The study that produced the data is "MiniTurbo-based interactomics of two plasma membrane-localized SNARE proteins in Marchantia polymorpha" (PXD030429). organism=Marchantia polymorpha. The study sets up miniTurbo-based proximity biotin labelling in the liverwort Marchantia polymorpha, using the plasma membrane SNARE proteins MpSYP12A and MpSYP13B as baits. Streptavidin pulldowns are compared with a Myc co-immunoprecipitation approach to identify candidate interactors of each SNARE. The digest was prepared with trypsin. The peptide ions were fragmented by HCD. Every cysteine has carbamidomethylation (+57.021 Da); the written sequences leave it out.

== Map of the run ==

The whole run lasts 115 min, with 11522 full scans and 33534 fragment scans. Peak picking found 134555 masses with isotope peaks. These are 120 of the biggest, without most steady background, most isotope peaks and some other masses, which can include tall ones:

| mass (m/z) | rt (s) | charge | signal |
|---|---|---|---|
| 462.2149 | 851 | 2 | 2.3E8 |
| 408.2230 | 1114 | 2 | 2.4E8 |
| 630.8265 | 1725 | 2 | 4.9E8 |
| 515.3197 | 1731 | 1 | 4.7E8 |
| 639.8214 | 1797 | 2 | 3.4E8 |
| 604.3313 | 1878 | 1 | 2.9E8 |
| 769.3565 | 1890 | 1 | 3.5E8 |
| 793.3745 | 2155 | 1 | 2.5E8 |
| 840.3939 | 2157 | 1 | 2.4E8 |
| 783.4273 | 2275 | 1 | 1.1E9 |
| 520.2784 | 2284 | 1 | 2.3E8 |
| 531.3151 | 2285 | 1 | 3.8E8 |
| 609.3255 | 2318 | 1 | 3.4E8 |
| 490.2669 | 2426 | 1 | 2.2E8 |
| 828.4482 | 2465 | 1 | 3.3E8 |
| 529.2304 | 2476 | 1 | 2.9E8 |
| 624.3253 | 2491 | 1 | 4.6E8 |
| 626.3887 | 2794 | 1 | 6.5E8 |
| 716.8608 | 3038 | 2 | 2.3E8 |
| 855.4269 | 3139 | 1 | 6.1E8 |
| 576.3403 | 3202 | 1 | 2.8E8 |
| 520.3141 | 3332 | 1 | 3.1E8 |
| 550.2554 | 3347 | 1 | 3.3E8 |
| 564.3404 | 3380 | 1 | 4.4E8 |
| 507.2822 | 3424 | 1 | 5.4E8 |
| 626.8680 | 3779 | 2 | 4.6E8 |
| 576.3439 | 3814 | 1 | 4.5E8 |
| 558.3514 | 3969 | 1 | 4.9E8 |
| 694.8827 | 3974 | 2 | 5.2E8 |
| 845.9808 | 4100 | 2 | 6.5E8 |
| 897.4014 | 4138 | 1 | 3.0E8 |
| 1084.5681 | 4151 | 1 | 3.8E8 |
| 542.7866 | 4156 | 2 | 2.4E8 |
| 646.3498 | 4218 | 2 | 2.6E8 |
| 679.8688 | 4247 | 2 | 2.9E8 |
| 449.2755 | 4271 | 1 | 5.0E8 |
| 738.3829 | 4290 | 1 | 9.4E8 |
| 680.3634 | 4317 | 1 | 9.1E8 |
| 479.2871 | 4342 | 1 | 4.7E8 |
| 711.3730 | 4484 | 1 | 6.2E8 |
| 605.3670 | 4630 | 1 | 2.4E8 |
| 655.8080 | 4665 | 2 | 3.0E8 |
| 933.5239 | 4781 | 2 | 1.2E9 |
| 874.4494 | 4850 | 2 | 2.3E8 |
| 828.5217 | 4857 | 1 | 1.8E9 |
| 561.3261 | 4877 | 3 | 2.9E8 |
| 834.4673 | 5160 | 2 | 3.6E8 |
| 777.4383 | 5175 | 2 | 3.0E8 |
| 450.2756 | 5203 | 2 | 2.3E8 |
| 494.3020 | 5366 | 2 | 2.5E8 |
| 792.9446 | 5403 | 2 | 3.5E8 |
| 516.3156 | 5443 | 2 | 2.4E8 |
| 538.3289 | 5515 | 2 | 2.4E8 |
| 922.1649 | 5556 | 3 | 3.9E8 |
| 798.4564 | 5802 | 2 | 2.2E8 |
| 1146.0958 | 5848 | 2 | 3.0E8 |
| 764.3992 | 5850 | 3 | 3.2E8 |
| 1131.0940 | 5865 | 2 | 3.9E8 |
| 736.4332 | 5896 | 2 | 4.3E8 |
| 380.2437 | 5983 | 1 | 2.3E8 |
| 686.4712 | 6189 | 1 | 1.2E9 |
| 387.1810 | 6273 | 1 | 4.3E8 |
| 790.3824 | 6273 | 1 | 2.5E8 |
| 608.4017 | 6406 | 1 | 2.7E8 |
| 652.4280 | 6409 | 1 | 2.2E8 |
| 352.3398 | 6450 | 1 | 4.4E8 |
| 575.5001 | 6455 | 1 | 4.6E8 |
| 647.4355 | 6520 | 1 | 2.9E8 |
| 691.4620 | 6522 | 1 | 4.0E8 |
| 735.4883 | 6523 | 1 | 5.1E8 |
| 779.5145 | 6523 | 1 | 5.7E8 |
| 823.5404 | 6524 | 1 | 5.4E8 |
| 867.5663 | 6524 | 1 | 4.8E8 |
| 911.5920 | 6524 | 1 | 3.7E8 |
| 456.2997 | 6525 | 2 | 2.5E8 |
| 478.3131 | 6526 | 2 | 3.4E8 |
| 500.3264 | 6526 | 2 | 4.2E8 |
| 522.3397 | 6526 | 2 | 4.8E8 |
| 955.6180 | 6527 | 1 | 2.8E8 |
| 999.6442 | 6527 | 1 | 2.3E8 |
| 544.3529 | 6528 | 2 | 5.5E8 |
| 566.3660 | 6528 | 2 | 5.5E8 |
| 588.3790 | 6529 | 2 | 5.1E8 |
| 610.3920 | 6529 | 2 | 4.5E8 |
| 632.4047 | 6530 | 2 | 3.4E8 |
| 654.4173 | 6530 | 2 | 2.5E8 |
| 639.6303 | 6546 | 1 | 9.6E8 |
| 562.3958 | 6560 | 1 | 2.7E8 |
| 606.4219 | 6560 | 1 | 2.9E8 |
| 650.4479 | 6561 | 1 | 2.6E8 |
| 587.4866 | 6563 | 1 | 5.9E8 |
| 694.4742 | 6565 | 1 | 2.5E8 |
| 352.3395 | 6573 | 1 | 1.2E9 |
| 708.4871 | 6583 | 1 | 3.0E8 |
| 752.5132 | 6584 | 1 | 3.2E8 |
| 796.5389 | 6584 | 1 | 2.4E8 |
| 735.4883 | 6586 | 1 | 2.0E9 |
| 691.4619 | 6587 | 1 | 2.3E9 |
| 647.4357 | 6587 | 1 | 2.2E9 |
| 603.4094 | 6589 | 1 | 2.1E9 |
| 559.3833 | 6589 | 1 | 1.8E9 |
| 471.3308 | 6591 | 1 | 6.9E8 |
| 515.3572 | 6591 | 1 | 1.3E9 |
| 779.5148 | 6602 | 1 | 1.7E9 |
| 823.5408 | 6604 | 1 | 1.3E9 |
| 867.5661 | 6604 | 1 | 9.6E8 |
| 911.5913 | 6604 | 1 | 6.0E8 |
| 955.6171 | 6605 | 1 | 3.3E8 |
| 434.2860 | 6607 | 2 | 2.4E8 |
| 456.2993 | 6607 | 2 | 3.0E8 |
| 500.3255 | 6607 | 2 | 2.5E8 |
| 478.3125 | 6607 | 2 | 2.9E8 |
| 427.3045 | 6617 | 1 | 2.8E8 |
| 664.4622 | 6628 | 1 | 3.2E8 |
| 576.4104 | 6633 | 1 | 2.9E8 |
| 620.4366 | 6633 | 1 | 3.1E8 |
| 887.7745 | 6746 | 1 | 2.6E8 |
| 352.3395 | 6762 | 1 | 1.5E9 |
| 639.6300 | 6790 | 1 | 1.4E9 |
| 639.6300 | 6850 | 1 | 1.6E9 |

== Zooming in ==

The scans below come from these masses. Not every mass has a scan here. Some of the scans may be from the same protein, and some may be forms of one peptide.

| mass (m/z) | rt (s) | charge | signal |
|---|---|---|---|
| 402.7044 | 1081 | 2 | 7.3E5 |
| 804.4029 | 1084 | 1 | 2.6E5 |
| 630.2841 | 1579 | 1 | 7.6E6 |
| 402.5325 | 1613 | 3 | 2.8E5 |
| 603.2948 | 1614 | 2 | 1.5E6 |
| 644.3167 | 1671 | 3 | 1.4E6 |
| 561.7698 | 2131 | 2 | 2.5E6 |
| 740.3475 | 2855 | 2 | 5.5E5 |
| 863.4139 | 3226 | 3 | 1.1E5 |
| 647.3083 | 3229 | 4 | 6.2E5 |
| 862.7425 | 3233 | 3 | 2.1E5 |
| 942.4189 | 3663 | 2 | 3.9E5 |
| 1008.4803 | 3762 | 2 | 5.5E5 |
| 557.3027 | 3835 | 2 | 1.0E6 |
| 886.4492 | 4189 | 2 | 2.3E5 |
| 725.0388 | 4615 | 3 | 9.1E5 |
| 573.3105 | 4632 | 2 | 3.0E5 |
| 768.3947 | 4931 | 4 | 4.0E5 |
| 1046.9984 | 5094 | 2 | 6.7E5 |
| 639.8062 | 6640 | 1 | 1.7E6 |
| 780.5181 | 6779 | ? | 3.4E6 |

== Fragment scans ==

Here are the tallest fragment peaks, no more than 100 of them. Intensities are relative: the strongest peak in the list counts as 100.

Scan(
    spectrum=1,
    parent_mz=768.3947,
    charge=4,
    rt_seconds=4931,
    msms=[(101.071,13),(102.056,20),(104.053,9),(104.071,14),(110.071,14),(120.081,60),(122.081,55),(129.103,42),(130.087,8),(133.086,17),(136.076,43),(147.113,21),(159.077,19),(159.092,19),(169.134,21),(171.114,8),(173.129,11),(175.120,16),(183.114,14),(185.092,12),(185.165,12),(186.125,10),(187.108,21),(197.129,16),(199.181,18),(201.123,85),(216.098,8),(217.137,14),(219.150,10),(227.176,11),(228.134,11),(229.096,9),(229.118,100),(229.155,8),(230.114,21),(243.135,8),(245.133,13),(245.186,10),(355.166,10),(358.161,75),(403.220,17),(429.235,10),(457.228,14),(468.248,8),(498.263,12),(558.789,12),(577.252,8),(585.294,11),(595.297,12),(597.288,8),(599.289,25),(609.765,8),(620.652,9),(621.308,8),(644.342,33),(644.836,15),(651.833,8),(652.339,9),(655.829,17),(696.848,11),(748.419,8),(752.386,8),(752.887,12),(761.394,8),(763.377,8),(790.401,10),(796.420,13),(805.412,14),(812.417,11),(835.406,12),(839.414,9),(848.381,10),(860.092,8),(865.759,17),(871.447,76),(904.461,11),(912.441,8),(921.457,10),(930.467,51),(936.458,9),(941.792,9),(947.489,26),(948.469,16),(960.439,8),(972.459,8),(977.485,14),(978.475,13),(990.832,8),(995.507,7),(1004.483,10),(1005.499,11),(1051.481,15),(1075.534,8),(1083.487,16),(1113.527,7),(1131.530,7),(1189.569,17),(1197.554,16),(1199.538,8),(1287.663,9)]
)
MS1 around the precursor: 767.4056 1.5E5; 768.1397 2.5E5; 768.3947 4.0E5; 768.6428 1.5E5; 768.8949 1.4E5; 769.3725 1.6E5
Interpreted peaks:
Imm-E: 102.056
y1-H2O: 129.103
y1-NH3: 130.087
y1: 147.113
a2: 201.123
b2: 229.118
b3: 358.161
a4: 429.235
b4: 457.228
y10++: 595.297
y11++: 651.833
y11++ isotope: 652.339
precursor-H2O++++: 763.377
y23+++: 871.447
y24+++: 904.461
y25+++: 947.489
y8: 1004.483
y9: 1075.534
y10: 1189.569
Shortlist:
1. VEEVPEGRIEIEASDILNANSEEELRK at M+2 90%

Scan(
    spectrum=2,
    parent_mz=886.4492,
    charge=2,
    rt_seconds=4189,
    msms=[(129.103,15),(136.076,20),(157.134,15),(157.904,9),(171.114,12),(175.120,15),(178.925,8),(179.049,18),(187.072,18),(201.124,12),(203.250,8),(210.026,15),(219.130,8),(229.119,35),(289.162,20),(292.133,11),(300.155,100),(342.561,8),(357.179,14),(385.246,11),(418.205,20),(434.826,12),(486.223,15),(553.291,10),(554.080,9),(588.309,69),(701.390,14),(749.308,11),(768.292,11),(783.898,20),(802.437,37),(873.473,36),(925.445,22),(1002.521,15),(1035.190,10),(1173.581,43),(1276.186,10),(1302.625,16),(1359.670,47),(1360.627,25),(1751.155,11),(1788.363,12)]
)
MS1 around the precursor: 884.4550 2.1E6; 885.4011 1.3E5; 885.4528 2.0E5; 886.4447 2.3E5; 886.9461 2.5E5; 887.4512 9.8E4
Interpreted peaks:
internal-LG: 171.114
y1: 175.120
internal-DA: 187.072
a2: 201.124
b2: 229.119
y2: 289.162
b3: 300.155
internal-LEN: 357.179
internal-TIGL: 385.246
y3: 418.205
y5: 588.309
y6: 701.390
y7: 802.437
y8: 873.473
y9: 1002.521
y11: 1173.581
y12: 1302.625
y13: 1359.670
Shortlist:
1. LDALGEGNEATIGLENR 99%

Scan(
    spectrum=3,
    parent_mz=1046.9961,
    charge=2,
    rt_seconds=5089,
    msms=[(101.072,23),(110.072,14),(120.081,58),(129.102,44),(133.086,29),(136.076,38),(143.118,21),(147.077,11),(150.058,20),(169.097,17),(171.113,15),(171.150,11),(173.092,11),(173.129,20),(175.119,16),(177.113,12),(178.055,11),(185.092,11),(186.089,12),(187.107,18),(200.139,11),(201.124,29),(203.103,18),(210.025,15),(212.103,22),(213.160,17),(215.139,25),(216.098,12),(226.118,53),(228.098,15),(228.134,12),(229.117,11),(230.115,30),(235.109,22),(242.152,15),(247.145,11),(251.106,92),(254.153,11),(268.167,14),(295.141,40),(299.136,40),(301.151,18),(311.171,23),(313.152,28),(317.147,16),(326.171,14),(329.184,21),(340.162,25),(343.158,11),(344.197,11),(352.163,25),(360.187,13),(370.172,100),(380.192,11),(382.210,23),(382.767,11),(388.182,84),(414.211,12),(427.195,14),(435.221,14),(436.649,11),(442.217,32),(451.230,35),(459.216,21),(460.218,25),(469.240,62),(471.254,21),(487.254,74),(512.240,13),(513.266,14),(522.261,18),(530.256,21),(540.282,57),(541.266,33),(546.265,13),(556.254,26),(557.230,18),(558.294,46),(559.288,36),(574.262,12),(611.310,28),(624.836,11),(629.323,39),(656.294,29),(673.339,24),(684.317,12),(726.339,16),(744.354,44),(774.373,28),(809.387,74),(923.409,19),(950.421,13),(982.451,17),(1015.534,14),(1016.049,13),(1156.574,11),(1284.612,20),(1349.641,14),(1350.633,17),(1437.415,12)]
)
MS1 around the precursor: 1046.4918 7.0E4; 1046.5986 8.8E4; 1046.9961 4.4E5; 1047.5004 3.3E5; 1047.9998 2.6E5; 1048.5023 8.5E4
Interpreted peaks:
Imm-Q: 101.072
Imm-F: 120.081
y1: 150.058
internal-ASA-H2O: 212.103
b3-H2O: 228.098
internal-ASA: 230.115
internal-AAV: 242.152
y2: 251.106
internal-PQS-H2O: 295.141
b4-H2O: 299.136
internal-ASAA: 301.151
internal-VNP: 311.171
internal-PQS: 313.152
b4: 317.147
internal-SAAV: 329.184
internal-NPQ: 340.162
a5: 360.187
b5-H2O: 370.172
b5: 388.182
internal-NPQS: 427.195
internal-SFVT: 435.221
internal-PQSF: 460.218
b6-H2O: 469.240
b6: 487.254
b7-H2O: 540.282
internal-PETVN: 541.266
b7: 558.294
internal-PQSFV: 559.288
b8-H2O: 611.310
b8: 629.323
b9-H2O: 726.339
b9: 744.354
y7: 809.387
b14: 1284.612
y12: 1349.641
y12 isotope: 1350.633
Shortlist:
1. SASAAVAADPETVNPQSFVTM 90%

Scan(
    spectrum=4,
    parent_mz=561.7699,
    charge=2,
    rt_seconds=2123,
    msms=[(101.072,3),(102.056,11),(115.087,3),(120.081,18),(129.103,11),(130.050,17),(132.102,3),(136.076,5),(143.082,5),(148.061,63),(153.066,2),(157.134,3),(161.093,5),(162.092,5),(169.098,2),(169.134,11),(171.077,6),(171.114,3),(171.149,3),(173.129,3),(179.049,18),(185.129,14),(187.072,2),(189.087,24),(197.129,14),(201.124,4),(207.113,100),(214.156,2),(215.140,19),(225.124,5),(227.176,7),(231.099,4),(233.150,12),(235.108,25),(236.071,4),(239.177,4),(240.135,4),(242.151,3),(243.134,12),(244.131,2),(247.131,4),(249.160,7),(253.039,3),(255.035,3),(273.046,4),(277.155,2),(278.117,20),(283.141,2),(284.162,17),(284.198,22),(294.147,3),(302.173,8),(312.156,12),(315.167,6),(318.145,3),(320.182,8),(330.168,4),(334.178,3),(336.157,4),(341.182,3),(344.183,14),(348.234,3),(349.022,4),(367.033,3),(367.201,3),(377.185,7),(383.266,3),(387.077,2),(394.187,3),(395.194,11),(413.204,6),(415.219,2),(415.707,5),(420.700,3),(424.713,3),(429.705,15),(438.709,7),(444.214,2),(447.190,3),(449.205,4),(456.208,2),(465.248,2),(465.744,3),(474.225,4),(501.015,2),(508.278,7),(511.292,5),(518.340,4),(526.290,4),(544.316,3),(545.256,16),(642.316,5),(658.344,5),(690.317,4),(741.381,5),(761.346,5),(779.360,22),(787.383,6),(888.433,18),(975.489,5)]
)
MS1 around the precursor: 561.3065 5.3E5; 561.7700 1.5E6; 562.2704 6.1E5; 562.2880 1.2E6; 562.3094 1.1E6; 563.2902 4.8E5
Interpreted peaks:
Imm-E: 102.056
Imm-F: 120.081
y1-H2O: 130.050
y1: 148.061
internal-AP: 169.098
internal-PV-CO: 169.134
internal-DA: 187.072
internal-PV: 197.129
a2: 207.113
internal-TE: 231.099
b2: 235.108
internal-KD: 244.131
y2: 247.131
internal-KDA: 315.167
b3-H2O: 318.145
b3: 336.157
y3: 344.183
y4: 415.219
b8-H2O++: 429.705
b8++: 438.709
b4-H2O: 447.190
y6: 658.344
b6-H2O: 690.317
b7-H2O: 761.346
b7: 779.360
y7: 787.383
y8: 888.433
b9: 975.489
Shortlist:
1. SFTEKDAPVE 99%

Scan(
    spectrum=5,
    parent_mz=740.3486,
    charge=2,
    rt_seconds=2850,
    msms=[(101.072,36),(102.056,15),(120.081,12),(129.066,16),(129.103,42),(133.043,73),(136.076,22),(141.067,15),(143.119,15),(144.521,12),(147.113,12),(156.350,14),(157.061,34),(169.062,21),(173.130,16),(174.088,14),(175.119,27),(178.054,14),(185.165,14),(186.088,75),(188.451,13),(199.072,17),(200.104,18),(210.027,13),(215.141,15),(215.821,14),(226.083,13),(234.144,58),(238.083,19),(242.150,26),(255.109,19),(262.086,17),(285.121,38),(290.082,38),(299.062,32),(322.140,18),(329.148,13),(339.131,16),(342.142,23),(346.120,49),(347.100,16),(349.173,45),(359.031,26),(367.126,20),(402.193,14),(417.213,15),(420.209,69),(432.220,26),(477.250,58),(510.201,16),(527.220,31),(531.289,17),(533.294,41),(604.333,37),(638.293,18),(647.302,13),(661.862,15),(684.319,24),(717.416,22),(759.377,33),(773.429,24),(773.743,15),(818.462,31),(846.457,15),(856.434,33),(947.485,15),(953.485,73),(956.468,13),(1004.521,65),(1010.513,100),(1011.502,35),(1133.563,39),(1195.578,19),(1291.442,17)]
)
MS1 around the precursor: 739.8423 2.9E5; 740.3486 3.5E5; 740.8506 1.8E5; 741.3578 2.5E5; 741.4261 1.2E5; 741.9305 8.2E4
Interpreted peaks:
Imm-E: 102.056
y1-H2O: 129.103
Imm-C(cam): 133.043
y1: 147.113
b2-NH3: 169.062
b2: 186.088
y2: 234.144
b3: 346.120
internal-CEG: 347.100
y3: 349.173
y4-H2O: 402.193
y4: 420.209
y5: 533.294
y6: 604.333
y12-H2O++: 638.293
y12++: 647.302
y7: 717.416
y8: 818.462
y10: 1004.521
y11: 1133.563
Shortlist:
1. ANCEGETLALADSK at M+1 99%

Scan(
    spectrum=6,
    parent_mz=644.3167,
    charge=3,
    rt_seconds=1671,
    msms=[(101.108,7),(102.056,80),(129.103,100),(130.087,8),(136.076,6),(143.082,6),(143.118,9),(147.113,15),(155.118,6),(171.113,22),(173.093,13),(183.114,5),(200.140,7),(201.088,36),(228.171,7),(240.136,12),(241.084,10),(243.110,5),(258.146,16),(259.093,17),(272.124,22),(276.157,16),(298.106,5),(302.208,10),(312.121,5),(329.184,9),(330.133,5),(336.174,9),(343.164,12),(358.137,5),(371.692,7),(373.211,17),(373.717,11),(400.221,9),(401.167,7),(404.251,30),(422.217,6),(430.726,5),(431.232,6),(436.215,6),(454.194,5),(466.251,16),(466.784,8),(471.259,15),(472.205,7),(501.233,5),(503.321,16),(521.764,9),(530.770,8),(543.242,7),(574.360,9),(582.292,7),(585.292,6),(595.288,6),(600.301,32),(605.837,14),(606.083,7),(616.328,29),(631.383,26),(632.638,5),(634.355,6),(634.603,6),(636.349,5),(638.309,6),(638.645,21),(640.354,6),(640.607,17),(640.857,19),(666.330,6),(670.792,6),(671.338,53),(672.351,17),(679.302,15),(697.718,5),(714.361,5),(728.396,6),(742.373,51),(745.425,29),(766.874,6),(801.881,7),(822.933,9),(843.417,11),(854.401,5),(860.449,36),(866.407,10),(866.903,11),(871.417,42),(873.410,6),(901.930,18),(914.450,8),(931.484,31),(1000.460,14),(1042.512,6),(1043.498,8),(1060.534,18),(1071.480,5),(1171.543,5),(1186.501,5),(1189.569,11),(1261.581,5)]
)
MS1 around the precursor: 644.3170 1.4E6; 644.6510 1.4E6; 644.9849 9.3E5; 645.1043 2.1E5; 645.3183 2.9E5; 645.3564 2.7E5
Interpreted peaks:
a1: 101.108
Imm-E: 102.056
y1-H2O: 129.103
y1-NH3: 130.087
internal-AA: 143.082
internal-AV-CO: 143.118
y1: 147.113
internal-AV: 171.113
internal-AE-CO: 173.093
b2-NH3: 183.114
b2: 200.140
internal-AE: 201.088
internal-VK: 228.171
internal-EE-H2O: 241.084
internal-NGA: 243.110
y2-H2O: 258.146
internal-EE: 259.093
internal-AEA: 272.124
y2: 276.157
internal-AEE-H2O: 312.121
b3: 329.184
internal-AEE: 330.133
b7++: 336.174
internal-AEAA: 343.164
internal-ADNG: 358.137
b8++: 371.692
y7++: 373.211
b4: 400.221
internal-EAAE: 401.167
y3: 404.251
y8-NH3++: 422.217
y8++: 430.726
b9++: 436.215
y9++: 466.251
b5: 471.259
y4: 503.321
y10-H2O++: 521.764
y10++: 530.770
y5: 574.360
b6-H2O: 582.292
y11++: 595.288
b6: 600.301
y6: 631.383
precursor-H2O+++: 638.309
precursor-NH3+++: 638.645
y13++: 666.330
b14-NH3++: 670.792
b7: 671.338
b14++: 679.302
y7-NH3: 728.396
b8: 742.373
y7: 745.425
y16++: 801.881
y8-NH3: 843.417
b9-NH3: 854.401
y8: 860.449
y17++: 866.407
y17++ isotope: 866.903
b9: 871.417
y18++: 901.930
y9-NH3: 914.450
y9: 931.484
b10: 1000.460
y10-H2O: 1042.512
y10-NH3: 1043.498
y10: 1060.534
b11: 1071.480
y11-H2O: 1171.543
y11: 1189.569
Shortlist:
1. KAEAAEAAEEADNGAVKEK 99%

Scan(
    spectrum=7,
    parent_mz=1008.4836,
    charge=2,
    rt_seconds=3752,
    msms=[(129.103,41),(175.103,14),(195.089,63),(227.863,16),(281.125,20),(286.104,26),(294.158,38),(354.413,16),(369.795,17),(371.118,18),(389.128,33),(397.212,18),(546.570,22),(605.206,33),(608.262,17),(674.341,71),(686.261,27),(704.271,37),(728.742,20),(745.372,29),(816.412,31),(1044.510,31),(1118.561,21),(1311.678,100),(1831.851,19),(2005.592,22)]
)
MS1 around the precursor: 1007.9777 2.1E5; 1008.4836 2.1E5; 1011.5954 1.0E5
Interpreted peaks:
y1-H2O: 129.103
b3-H2O: 286.104
internal-SGED: 389.128
b6: 605.206
y6: 674.341
b7-H2O: 686.261
b7: 704.271
y7: 745.372
y8: 816.412
y10: 1044.510
y13: 1311.678
Shortlist:
1. DTSGEDVPAVEVAAPATEEK at M+1 90%

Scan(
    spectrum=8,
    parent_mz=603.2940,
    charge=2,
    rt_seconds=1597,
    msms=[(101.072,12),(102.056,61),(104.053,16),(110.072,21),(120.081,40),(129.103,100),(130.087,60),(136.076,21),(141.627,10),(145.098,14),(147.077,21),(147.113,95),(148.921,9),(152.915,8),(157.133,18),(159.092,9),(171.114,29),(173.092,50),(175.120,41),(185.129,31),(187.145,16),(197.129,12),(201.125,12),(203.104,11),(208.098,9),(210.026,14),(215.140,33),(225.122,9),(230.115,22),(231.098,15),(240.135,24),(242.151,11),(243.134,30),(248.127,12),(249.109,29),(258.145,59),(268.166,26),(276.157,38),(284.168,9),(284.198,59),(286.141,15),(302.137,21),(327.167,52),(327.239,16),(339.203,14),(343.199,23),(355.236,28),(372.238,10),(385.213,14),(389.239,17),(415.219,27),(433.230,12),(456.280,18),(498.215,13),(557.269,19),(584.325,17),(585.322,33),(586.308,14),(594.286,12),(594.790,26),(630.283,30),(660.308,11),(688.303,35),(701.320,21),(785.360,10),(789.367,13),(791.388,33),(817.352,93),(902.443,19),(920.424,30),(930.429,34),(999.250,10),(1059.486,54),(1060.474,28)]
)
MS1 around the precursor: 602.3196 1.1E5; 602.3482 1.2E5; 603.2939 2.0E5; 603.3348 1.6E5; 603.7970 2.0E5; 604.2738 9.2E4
Interpreted peaks:
Imm-E: 102.056
Imm-M: 104.053
y1-H2O: 129.103
y1-NH3: 130.087
y1: 147.113
y2-H2O: 258.145
y2: 276.157
y3: 389.239
b5: 557.269
precursor-H2O++: 594.286
precursor-NH3++: 594.790
b6: 688.303
y7: 791.388
b7: 817.352
y8-H2O: 902.443
y8: 920.424
b8: 930.429
b9: 1059.486
Shortlist:
1. REEAAMELEK 99%

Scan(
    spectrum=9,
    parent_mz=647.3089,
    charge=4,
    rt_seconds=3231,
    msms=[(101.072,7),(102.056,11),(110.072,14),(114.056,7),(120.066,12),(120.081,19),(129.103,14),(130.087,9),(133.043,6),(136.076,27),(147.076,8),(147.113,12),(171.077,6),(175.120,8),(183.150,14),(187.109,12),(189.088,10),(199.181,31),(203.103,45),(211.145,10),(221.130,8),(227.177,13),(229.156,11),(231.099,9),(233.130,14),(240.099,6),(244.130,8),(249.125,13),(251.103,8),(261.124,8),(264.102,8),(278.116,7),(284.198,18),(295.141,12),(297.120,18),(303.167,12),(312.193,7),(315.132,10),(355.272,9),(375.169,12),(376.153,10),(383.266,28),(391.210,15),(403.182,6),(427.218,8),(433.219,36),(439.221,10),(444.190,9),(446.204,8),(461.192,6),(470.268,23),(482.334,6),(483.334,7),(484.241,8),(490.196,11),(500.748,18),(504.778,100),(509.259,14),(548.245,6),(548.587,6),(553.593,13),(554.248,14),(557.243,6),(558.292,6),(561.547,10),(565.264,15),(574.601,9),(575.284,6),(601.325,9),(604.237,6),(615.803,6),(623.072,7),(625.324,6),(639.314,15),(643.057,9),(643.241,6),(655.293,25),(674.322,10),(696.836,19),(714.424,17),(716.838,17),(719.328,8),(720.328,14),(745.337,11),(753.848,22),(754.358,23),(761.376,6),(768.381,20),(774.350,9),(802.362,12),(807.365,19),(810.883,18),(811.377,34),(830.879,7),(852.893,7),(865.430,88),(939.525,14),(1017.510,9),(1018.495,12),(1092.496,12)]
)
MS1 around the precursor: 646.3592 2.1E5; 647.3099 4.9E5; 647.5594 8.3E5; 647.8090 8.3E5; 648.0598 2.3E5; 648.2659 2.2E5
Interpreted peaks:
Imm-Q: 101.072
Imm-E: 102.056
Imm-F: 120.081
y1-H2O: 129.103
y1-NH3: 130.087
Imm-Y: 136.076
y1: 147.113
internal-TPL: 312.193
internal-DAQ: 315.132
internal-PYD: 376.153
b3: 391.210
internal-PLTD: 427.218
y7++: 433.219
y3: 439.221
internal-PYDN: 490.196
b9-NH3++: 500.748
b9++: 509.259
y4: 554.248
b15+++: 574.601
b5: 575.284
internal-PYDNN: 604.237
b11++: 639.314
precursor-NH3++++: 643.057
y5: 655.293
b12++: 696.836
internal-PLTDYE: 719.328
b13-NH3++: 745.337
b13++: 753.848
y6: 768.381
b14-NH3++: 802.362
b14++: 810.883
b15-NH3++: 852.893
y7: 865.430
b9: 1017.510
Shortlist:
1. FSRPSKDAQPYDNNTPLTDYEK 99%

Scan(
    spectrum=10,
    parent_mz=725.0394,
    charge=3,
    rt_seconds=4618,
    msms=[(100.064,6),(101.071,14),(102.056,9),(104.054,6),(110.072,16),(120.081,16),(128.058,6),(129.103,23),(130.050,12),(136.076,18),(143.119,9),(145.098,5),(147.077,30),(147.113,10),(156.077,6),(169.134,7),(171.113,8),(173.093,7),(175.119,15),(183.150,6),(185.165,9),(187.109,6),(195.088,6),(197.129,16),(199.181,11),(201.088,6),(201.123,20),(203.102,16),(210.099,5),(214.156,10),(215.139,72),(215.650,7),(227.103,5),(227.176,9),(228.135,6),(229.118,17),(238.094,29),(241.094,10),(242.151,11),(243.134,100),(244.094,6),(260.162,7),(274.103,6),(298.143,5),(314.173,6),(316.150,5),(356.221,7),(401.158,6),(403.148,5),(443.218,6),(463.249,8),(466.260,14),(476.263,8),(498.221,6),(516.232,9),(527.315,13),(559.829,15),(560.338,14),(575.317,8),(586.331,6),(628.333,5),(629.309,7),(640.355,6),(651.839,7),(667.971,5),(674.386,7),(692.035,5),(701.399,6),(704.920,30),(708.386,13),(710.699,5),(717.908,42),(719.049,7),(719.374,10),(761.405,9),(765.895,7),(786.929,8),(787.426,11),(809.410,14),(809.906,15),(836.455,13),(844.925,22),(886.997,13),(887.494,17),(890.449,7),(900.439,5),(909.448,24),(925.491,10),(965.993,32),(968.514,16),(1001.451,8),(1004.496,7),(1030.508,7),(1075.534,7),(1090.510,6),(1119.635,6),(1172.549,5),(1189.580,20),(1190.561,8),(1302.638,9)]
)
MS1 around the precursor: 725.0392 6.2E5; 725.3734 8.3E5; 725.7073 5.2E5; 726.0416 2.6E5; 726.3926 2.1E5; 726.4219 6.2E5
Interpreted peaks:
Imm-E: 102.056
y1-H2O: 129.103
y1: 147.113
a2: 215.139
b2: 243.134
internal-ASD: 274.103
internal-SDI-H2O: 298.143
internal-IEA: 314.173
internal-SDI: 316.150
b3: 356.221
internal-EASD: 403.148
internal-EIEA: 443.218
y11++: 651.839
y5: 674.386
y12++: 708.386
precursor-NH3+++: 719.374
y13++: 765.895
y14++: 809.410
y14++ isotope: 809.906
y15++: 844.925
y7: 890.449
y16-H2O++: 900.439
y16++: 909.448
y17++: 965.993
y8: 1004.496
y18++: 1030.508
y9: 1075.534
y10-NH3: 1172.549
y10: 1189.580
Shortlist:
1. IEIEASDILNANSEEELRK 99%

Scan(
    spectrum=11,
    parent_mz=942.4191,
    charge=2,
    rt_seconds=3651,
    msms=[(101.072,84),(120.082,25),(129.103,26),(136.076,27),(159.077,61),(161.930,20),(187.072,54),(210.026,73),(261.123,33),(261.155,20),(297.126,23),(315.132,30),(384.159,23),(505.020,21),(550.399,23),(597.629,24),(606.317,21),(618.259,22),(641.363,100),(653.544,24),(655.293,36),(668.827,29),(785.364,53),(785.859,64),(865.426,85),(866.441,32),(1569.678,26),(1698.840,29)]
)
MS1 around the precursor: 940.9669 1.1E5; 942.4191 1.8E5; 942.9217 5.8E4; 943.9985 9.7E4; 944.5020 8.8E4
Against scan 9, this peptide measures about 702.38 Da lighter. The peaks in common include that scan's y5 and y7. Moved by the same mass: that scan's b9 to 315.132 (b3 here).
Interpreted peaks:
Imm-Q: 101.072
y1-H2O: 129.103
Imm-Y: 136.076
a2: 159.077
b2: 187.072
b3: 315.132
y5: 655.293
y13++: 785.364
y13++ isotope: 785.859
y7: 865.426
y13: 1569.678
Shortlist:
1. DAQPYDNNTPLTDYEK 85%

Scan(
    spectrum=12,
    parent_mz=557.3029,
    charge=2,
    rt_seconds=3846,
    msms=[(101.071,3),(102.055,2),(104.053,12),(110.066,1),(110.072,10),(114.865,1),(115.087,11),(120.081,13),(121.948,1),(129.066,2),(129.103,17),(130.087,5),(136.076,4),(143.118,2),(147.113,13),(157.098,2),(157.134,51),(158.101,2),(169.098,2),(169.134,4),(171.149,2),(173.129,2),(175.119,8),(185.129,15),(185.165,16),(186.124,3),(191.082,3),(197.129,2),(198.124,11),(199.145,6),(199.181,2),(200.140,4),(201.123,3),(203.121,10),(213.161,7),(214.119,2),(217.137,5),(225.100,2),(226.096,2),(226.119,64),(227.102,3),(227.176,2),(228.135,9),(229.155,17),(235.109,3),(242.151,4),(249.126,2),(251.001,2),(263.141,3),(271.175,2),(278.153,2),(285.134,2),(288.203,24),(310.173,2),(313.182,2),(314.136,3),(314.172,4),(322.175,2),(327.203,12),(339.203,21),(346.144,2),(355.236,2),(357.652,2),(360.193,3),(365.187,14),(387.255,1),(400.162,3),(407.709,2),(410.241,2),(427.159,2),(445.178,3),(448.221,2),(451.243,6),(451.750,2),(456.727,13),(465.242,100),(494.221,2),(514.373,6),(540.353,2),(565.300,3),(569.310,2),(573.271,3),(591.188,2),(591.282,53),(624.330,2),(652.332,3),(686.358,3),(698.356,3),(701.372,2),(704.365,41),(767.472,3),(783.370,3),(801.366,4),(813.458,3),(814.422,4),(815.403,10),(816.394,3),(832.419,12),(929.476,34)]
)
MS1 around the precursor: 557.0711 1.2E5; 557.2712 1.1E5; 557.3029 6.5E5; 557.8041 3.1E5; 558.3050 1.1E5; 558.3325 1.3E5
Interpreted peaks:
Imm-Q: 101.071
Imm-E: 102.055
Imm-M: 104.053
y1-H2O: 129.103
y1-NH3: 130.087
y1: 147.113
a2: 157.134
b2: 185.129
internal-PQ-CO: 198.124
internal-PQ: 226.119
internal-PE: 227.102
internal-QL: 242.151
y2: 278.153
internal-PES: 314.136
internal-LPQ: 339.203
y3: 365.187
y7-H2O++: 407.709
b4: 410.241
internal-PESM: 445.178
y8-NH3++: 456.727
y8++: 465.242
internal-PQLPE: 565.300
y5-H2O: 573.271
y5: 591.282
internal-PQLPES: 652.332
y6-H2O: 686.358
y6: 704.365
y7-H2O: 814.422
y7-NH3: 815.403
y7: 832.419
y8: 929.476
Shortlist:
1. ALPQLPESMK 99%

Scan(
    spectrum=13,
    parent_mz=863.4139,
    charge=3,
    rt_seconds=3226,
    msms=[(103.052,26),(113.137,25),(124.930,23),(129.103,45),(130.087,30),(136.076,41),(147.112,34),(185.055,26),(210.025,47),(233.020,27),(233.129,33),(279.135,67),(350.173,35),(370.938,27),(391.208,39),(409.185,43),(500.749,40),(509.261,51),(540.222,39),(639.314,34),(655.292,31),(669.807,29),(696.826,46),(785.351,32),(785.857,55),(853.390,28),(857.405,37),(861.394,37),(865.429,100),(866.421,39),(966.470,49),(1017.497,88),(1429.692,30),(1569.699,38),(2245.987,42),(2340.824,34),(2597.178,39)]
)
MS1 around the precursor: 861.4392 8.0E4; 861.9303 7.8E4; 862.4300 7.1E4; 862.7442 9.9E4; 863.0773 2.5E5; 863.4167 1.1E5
Interpreted peaks:
y1-H2O: 129.103
y1-NH3: 130.087
Imm-Y: 136.076
y1: 147.112
b3: 391.208
b9-NH3++: 500.749
b9++: 509.261
b11++: 639.314
y5: 655.292
b12++: 696.826
y13++: 785.351
y13++ isotope: 785.857
b15++: 861.394
y7: 865.429
y8: 966.470
b9: 1017.497
y13: 1569.699
Shortlist:
1. FSRPSKDAQPYDNNTPLTDYEK at M+2 90%

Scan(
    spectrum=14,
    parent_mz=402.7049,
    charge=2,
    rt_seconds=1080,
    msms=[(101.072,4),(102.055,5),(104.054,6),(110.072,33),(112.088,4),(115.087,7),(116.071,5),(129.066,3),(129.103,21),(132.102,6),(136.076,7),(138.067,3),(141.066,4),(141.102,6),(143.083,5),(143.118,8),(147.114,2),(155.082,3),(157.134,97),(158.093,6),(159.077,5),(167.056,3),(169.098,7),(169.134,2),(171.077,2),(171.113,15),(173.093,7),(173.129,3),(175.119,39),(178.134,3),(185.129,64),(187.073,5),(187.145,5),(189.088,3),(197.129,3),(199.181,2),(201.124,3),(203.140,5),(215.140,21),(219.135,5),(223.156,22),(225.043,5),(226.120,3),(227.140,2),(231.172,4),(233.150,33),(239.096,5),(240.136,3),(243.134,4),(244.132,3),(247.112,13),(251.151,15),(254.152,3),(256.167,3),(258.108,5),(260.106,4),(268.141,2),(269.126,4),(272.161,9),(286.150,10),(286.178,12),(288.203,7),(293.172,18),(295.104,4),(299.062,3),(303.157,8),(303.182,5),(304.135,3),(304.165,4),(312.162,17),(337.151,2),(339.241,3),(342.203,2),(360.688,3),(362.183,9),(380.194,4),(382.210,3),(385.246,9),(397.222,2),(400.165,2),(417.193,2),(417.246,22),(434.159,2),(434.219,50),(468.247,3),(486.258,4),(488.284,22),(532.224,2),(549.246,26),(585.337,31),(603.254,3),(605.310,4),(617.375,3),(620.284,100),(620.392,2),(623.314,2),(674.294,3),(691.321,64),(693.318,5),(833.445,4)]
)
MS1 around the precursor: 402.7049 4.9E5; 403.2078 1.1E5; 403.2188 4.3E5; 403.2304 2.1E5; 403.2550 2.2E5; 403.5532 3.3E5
Interpreted peaks:
Imm-Q: 101.072
Imm-M: 104.054
Imm-R-NH3: 112.088
internal-AA-CO: 115.087
internal-AA: 143.083
a2: 157.134
y1-NH3: 158.093
internal-AD-CO: 159.077
y1: 175.119
b2: 185.129
internal-AD: 187.073
b3: 256.167
internal-AAD: 258.108
internal-MQ: 260.106
y2-NH3: 286.150
y2: 303.182
y3-NH3: 417.193
y3: 434.219
y4-NH3: 532.224
y4: 549.246
y5-NH3: 603.254
y5: 620.284
y6-NH3: 674.294
y6: 691.321
Shortlist:
1. LAADMQR 99%
Another precursor seems to contribute: HIEKDPALER (3+), giving b2 251.151, y2 304.165, b3 380.194, y3 417.246, y4 488.284, y5 585.337, b5 623.314

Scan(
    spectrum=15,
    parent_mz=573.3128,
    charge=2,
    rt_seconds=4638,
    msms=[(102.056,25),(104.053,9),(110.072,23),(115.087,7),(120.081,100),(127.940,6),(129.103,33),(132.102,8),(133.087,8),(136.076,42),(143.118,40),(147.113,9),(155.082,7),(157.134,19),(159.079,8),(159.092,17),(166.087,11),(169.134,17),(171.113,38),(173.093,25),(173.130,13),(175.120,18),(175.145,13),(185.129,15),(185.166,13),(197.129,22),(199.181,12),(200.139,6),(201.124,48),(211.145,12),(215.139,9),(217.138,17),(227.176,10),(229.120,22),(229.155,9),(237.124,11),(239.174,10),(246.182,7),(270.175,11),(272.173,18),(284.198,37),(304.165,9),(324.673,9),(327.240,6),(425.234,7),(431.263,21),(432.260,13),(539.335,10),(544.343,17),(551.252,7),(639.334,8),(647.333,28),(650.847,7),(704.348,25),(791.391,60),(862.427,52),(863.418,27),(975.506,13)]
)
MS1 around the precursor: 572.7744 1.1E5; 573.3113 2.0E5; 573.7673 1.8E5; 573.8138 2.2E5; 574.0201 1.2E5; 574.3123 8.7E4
Interpreted peaks:
Imm-M: 104.053
Imm-F: 120.081
a2: 143.118
b2: 171.113
y1: 175.120
y2: 272.173
b3: 284.198
y5: 647.333
y6: 704.348
y7: 791.391
y8: 862.427
y9: 975.506
Shortlist:
1. GLLASGPFMPR 99%

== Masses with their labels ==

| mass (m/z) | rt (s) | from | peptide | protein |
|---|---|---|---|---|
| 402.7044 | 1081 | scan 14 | LAADMQR | CYRIA/CYRIB Rac1 binding domain-containing protein (A0AAF6BDG3) |
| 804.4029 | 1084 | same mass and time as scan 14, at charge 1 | LAADMQR | CYRIA/CYRIB Rac1 binding domain-containing protein (A0AAF6BDG3) |
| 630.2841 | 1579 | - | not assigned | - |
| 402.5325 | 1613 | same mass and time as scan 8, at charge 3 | REEAAMELEK | EF-hand domain-containing protein (A0A176WD80) |
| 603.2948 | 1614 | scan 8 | REEAAMELEK | EF-hand domain-containing protein (A0A176WD80) |
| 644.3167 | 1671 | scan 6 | KAEAAEAAEEADNGAVKEK | Nop domain-containing protein (A0A176WKQ4) |
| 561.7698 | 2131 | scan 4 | SFTEKDAPVE | EF-hand domain-containing protein (A0A176WD80) |
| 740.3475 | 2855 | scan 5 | ANCEGETLALADSK at M+1 | Nop domain-containing protein (A0A176WKQ4) |
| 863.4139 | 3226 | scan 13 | FSRPSKDAQPYDNNTPLTDYEK at M+2 | CYRIA/CYRIB Rac1 binding domain-containing protein (A0AAF6BDG3) |
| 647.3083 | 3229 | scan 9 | FSRPSKDAQPYDNNTPLTDYEK | CYRIA/CYRIB Rac1 binding domain-containing protein (A0AAF6BDG3) |
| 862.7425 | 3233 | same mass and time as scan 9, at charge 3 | FSRPSKDAQPYDNNTPLTDYEK | CYRIA/CYRIB Rac1 binding domain-containing protein (A0AAF6BDG3) |
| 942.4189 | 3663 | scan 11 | DAQPYDNNTPLTDYEK | CYRIA/CYRIB Rac1 binding domain-containing protein (A0AAF6BDG3) |
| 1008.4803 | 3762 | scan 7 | DTSGEDVPAVEVAAPATEEK at M+1 | Nop domain-containing protein (A0A176WKQ4) |
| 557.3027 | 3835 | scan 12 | ALPQLPESMK | CYRIA/CYRIB Rac1 binding domain-containing protein (A0AAF6BDG3) |
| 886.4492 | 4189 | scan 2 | LDALGEGNEATIGLENR | Nop domain-containing protein (A0A176WKQ4) |
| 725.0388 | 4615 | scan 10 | IEIEASDILNANSEEELRK | EF-hand domain-containing protein (A0A176WD80) |
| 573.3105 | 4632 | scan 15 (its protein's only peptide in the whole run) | GLLASGPFMPR | Uncharacterized protein (A0A176VDG9) (rests on one peptide) |
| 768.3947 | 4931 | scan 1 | VEEVPEGRIEIEASDILNANSEEELRK at M+2 | EF-hand domain-containing protein (A0A176WD80) |
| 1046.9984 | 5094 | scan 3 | SASAAVAADPETVNPQSFVTM | CYRIA/CYRIB Rac1 binding domain-containing protein (A0AAF6BDG3) |
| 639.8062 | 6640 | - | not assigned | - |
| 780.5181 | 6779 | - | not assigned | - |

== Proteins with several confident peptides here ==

- Scans 1, 4, 8 and 10: 4 peptides of EF-hand domain-containing protein (AXG93_4201s1330, A0A176WD80). These scans cover residues 1104-1130, 1135-1144 and 1293-1302 of its 1302 residues.
- Scans 2, 5, 6 and 7: 4 peptides of Nop domain-containing protein (AXG93_3105s1200, A0A176WKQ4). These scans cover residues 176-189, 468-484, 581-600 and 606-624 of its 634 residues.
- Scans 3, 9, 11, 12, 13 and 14: 5 peptides of CYRIA/CYRIB Rac1 binding domain-containing protein (Mp_5g00460, A0AAF6BDG3). These scans cover residues 87-96, 131-137, 378-399 and 1017-1037 of its 1241 residues.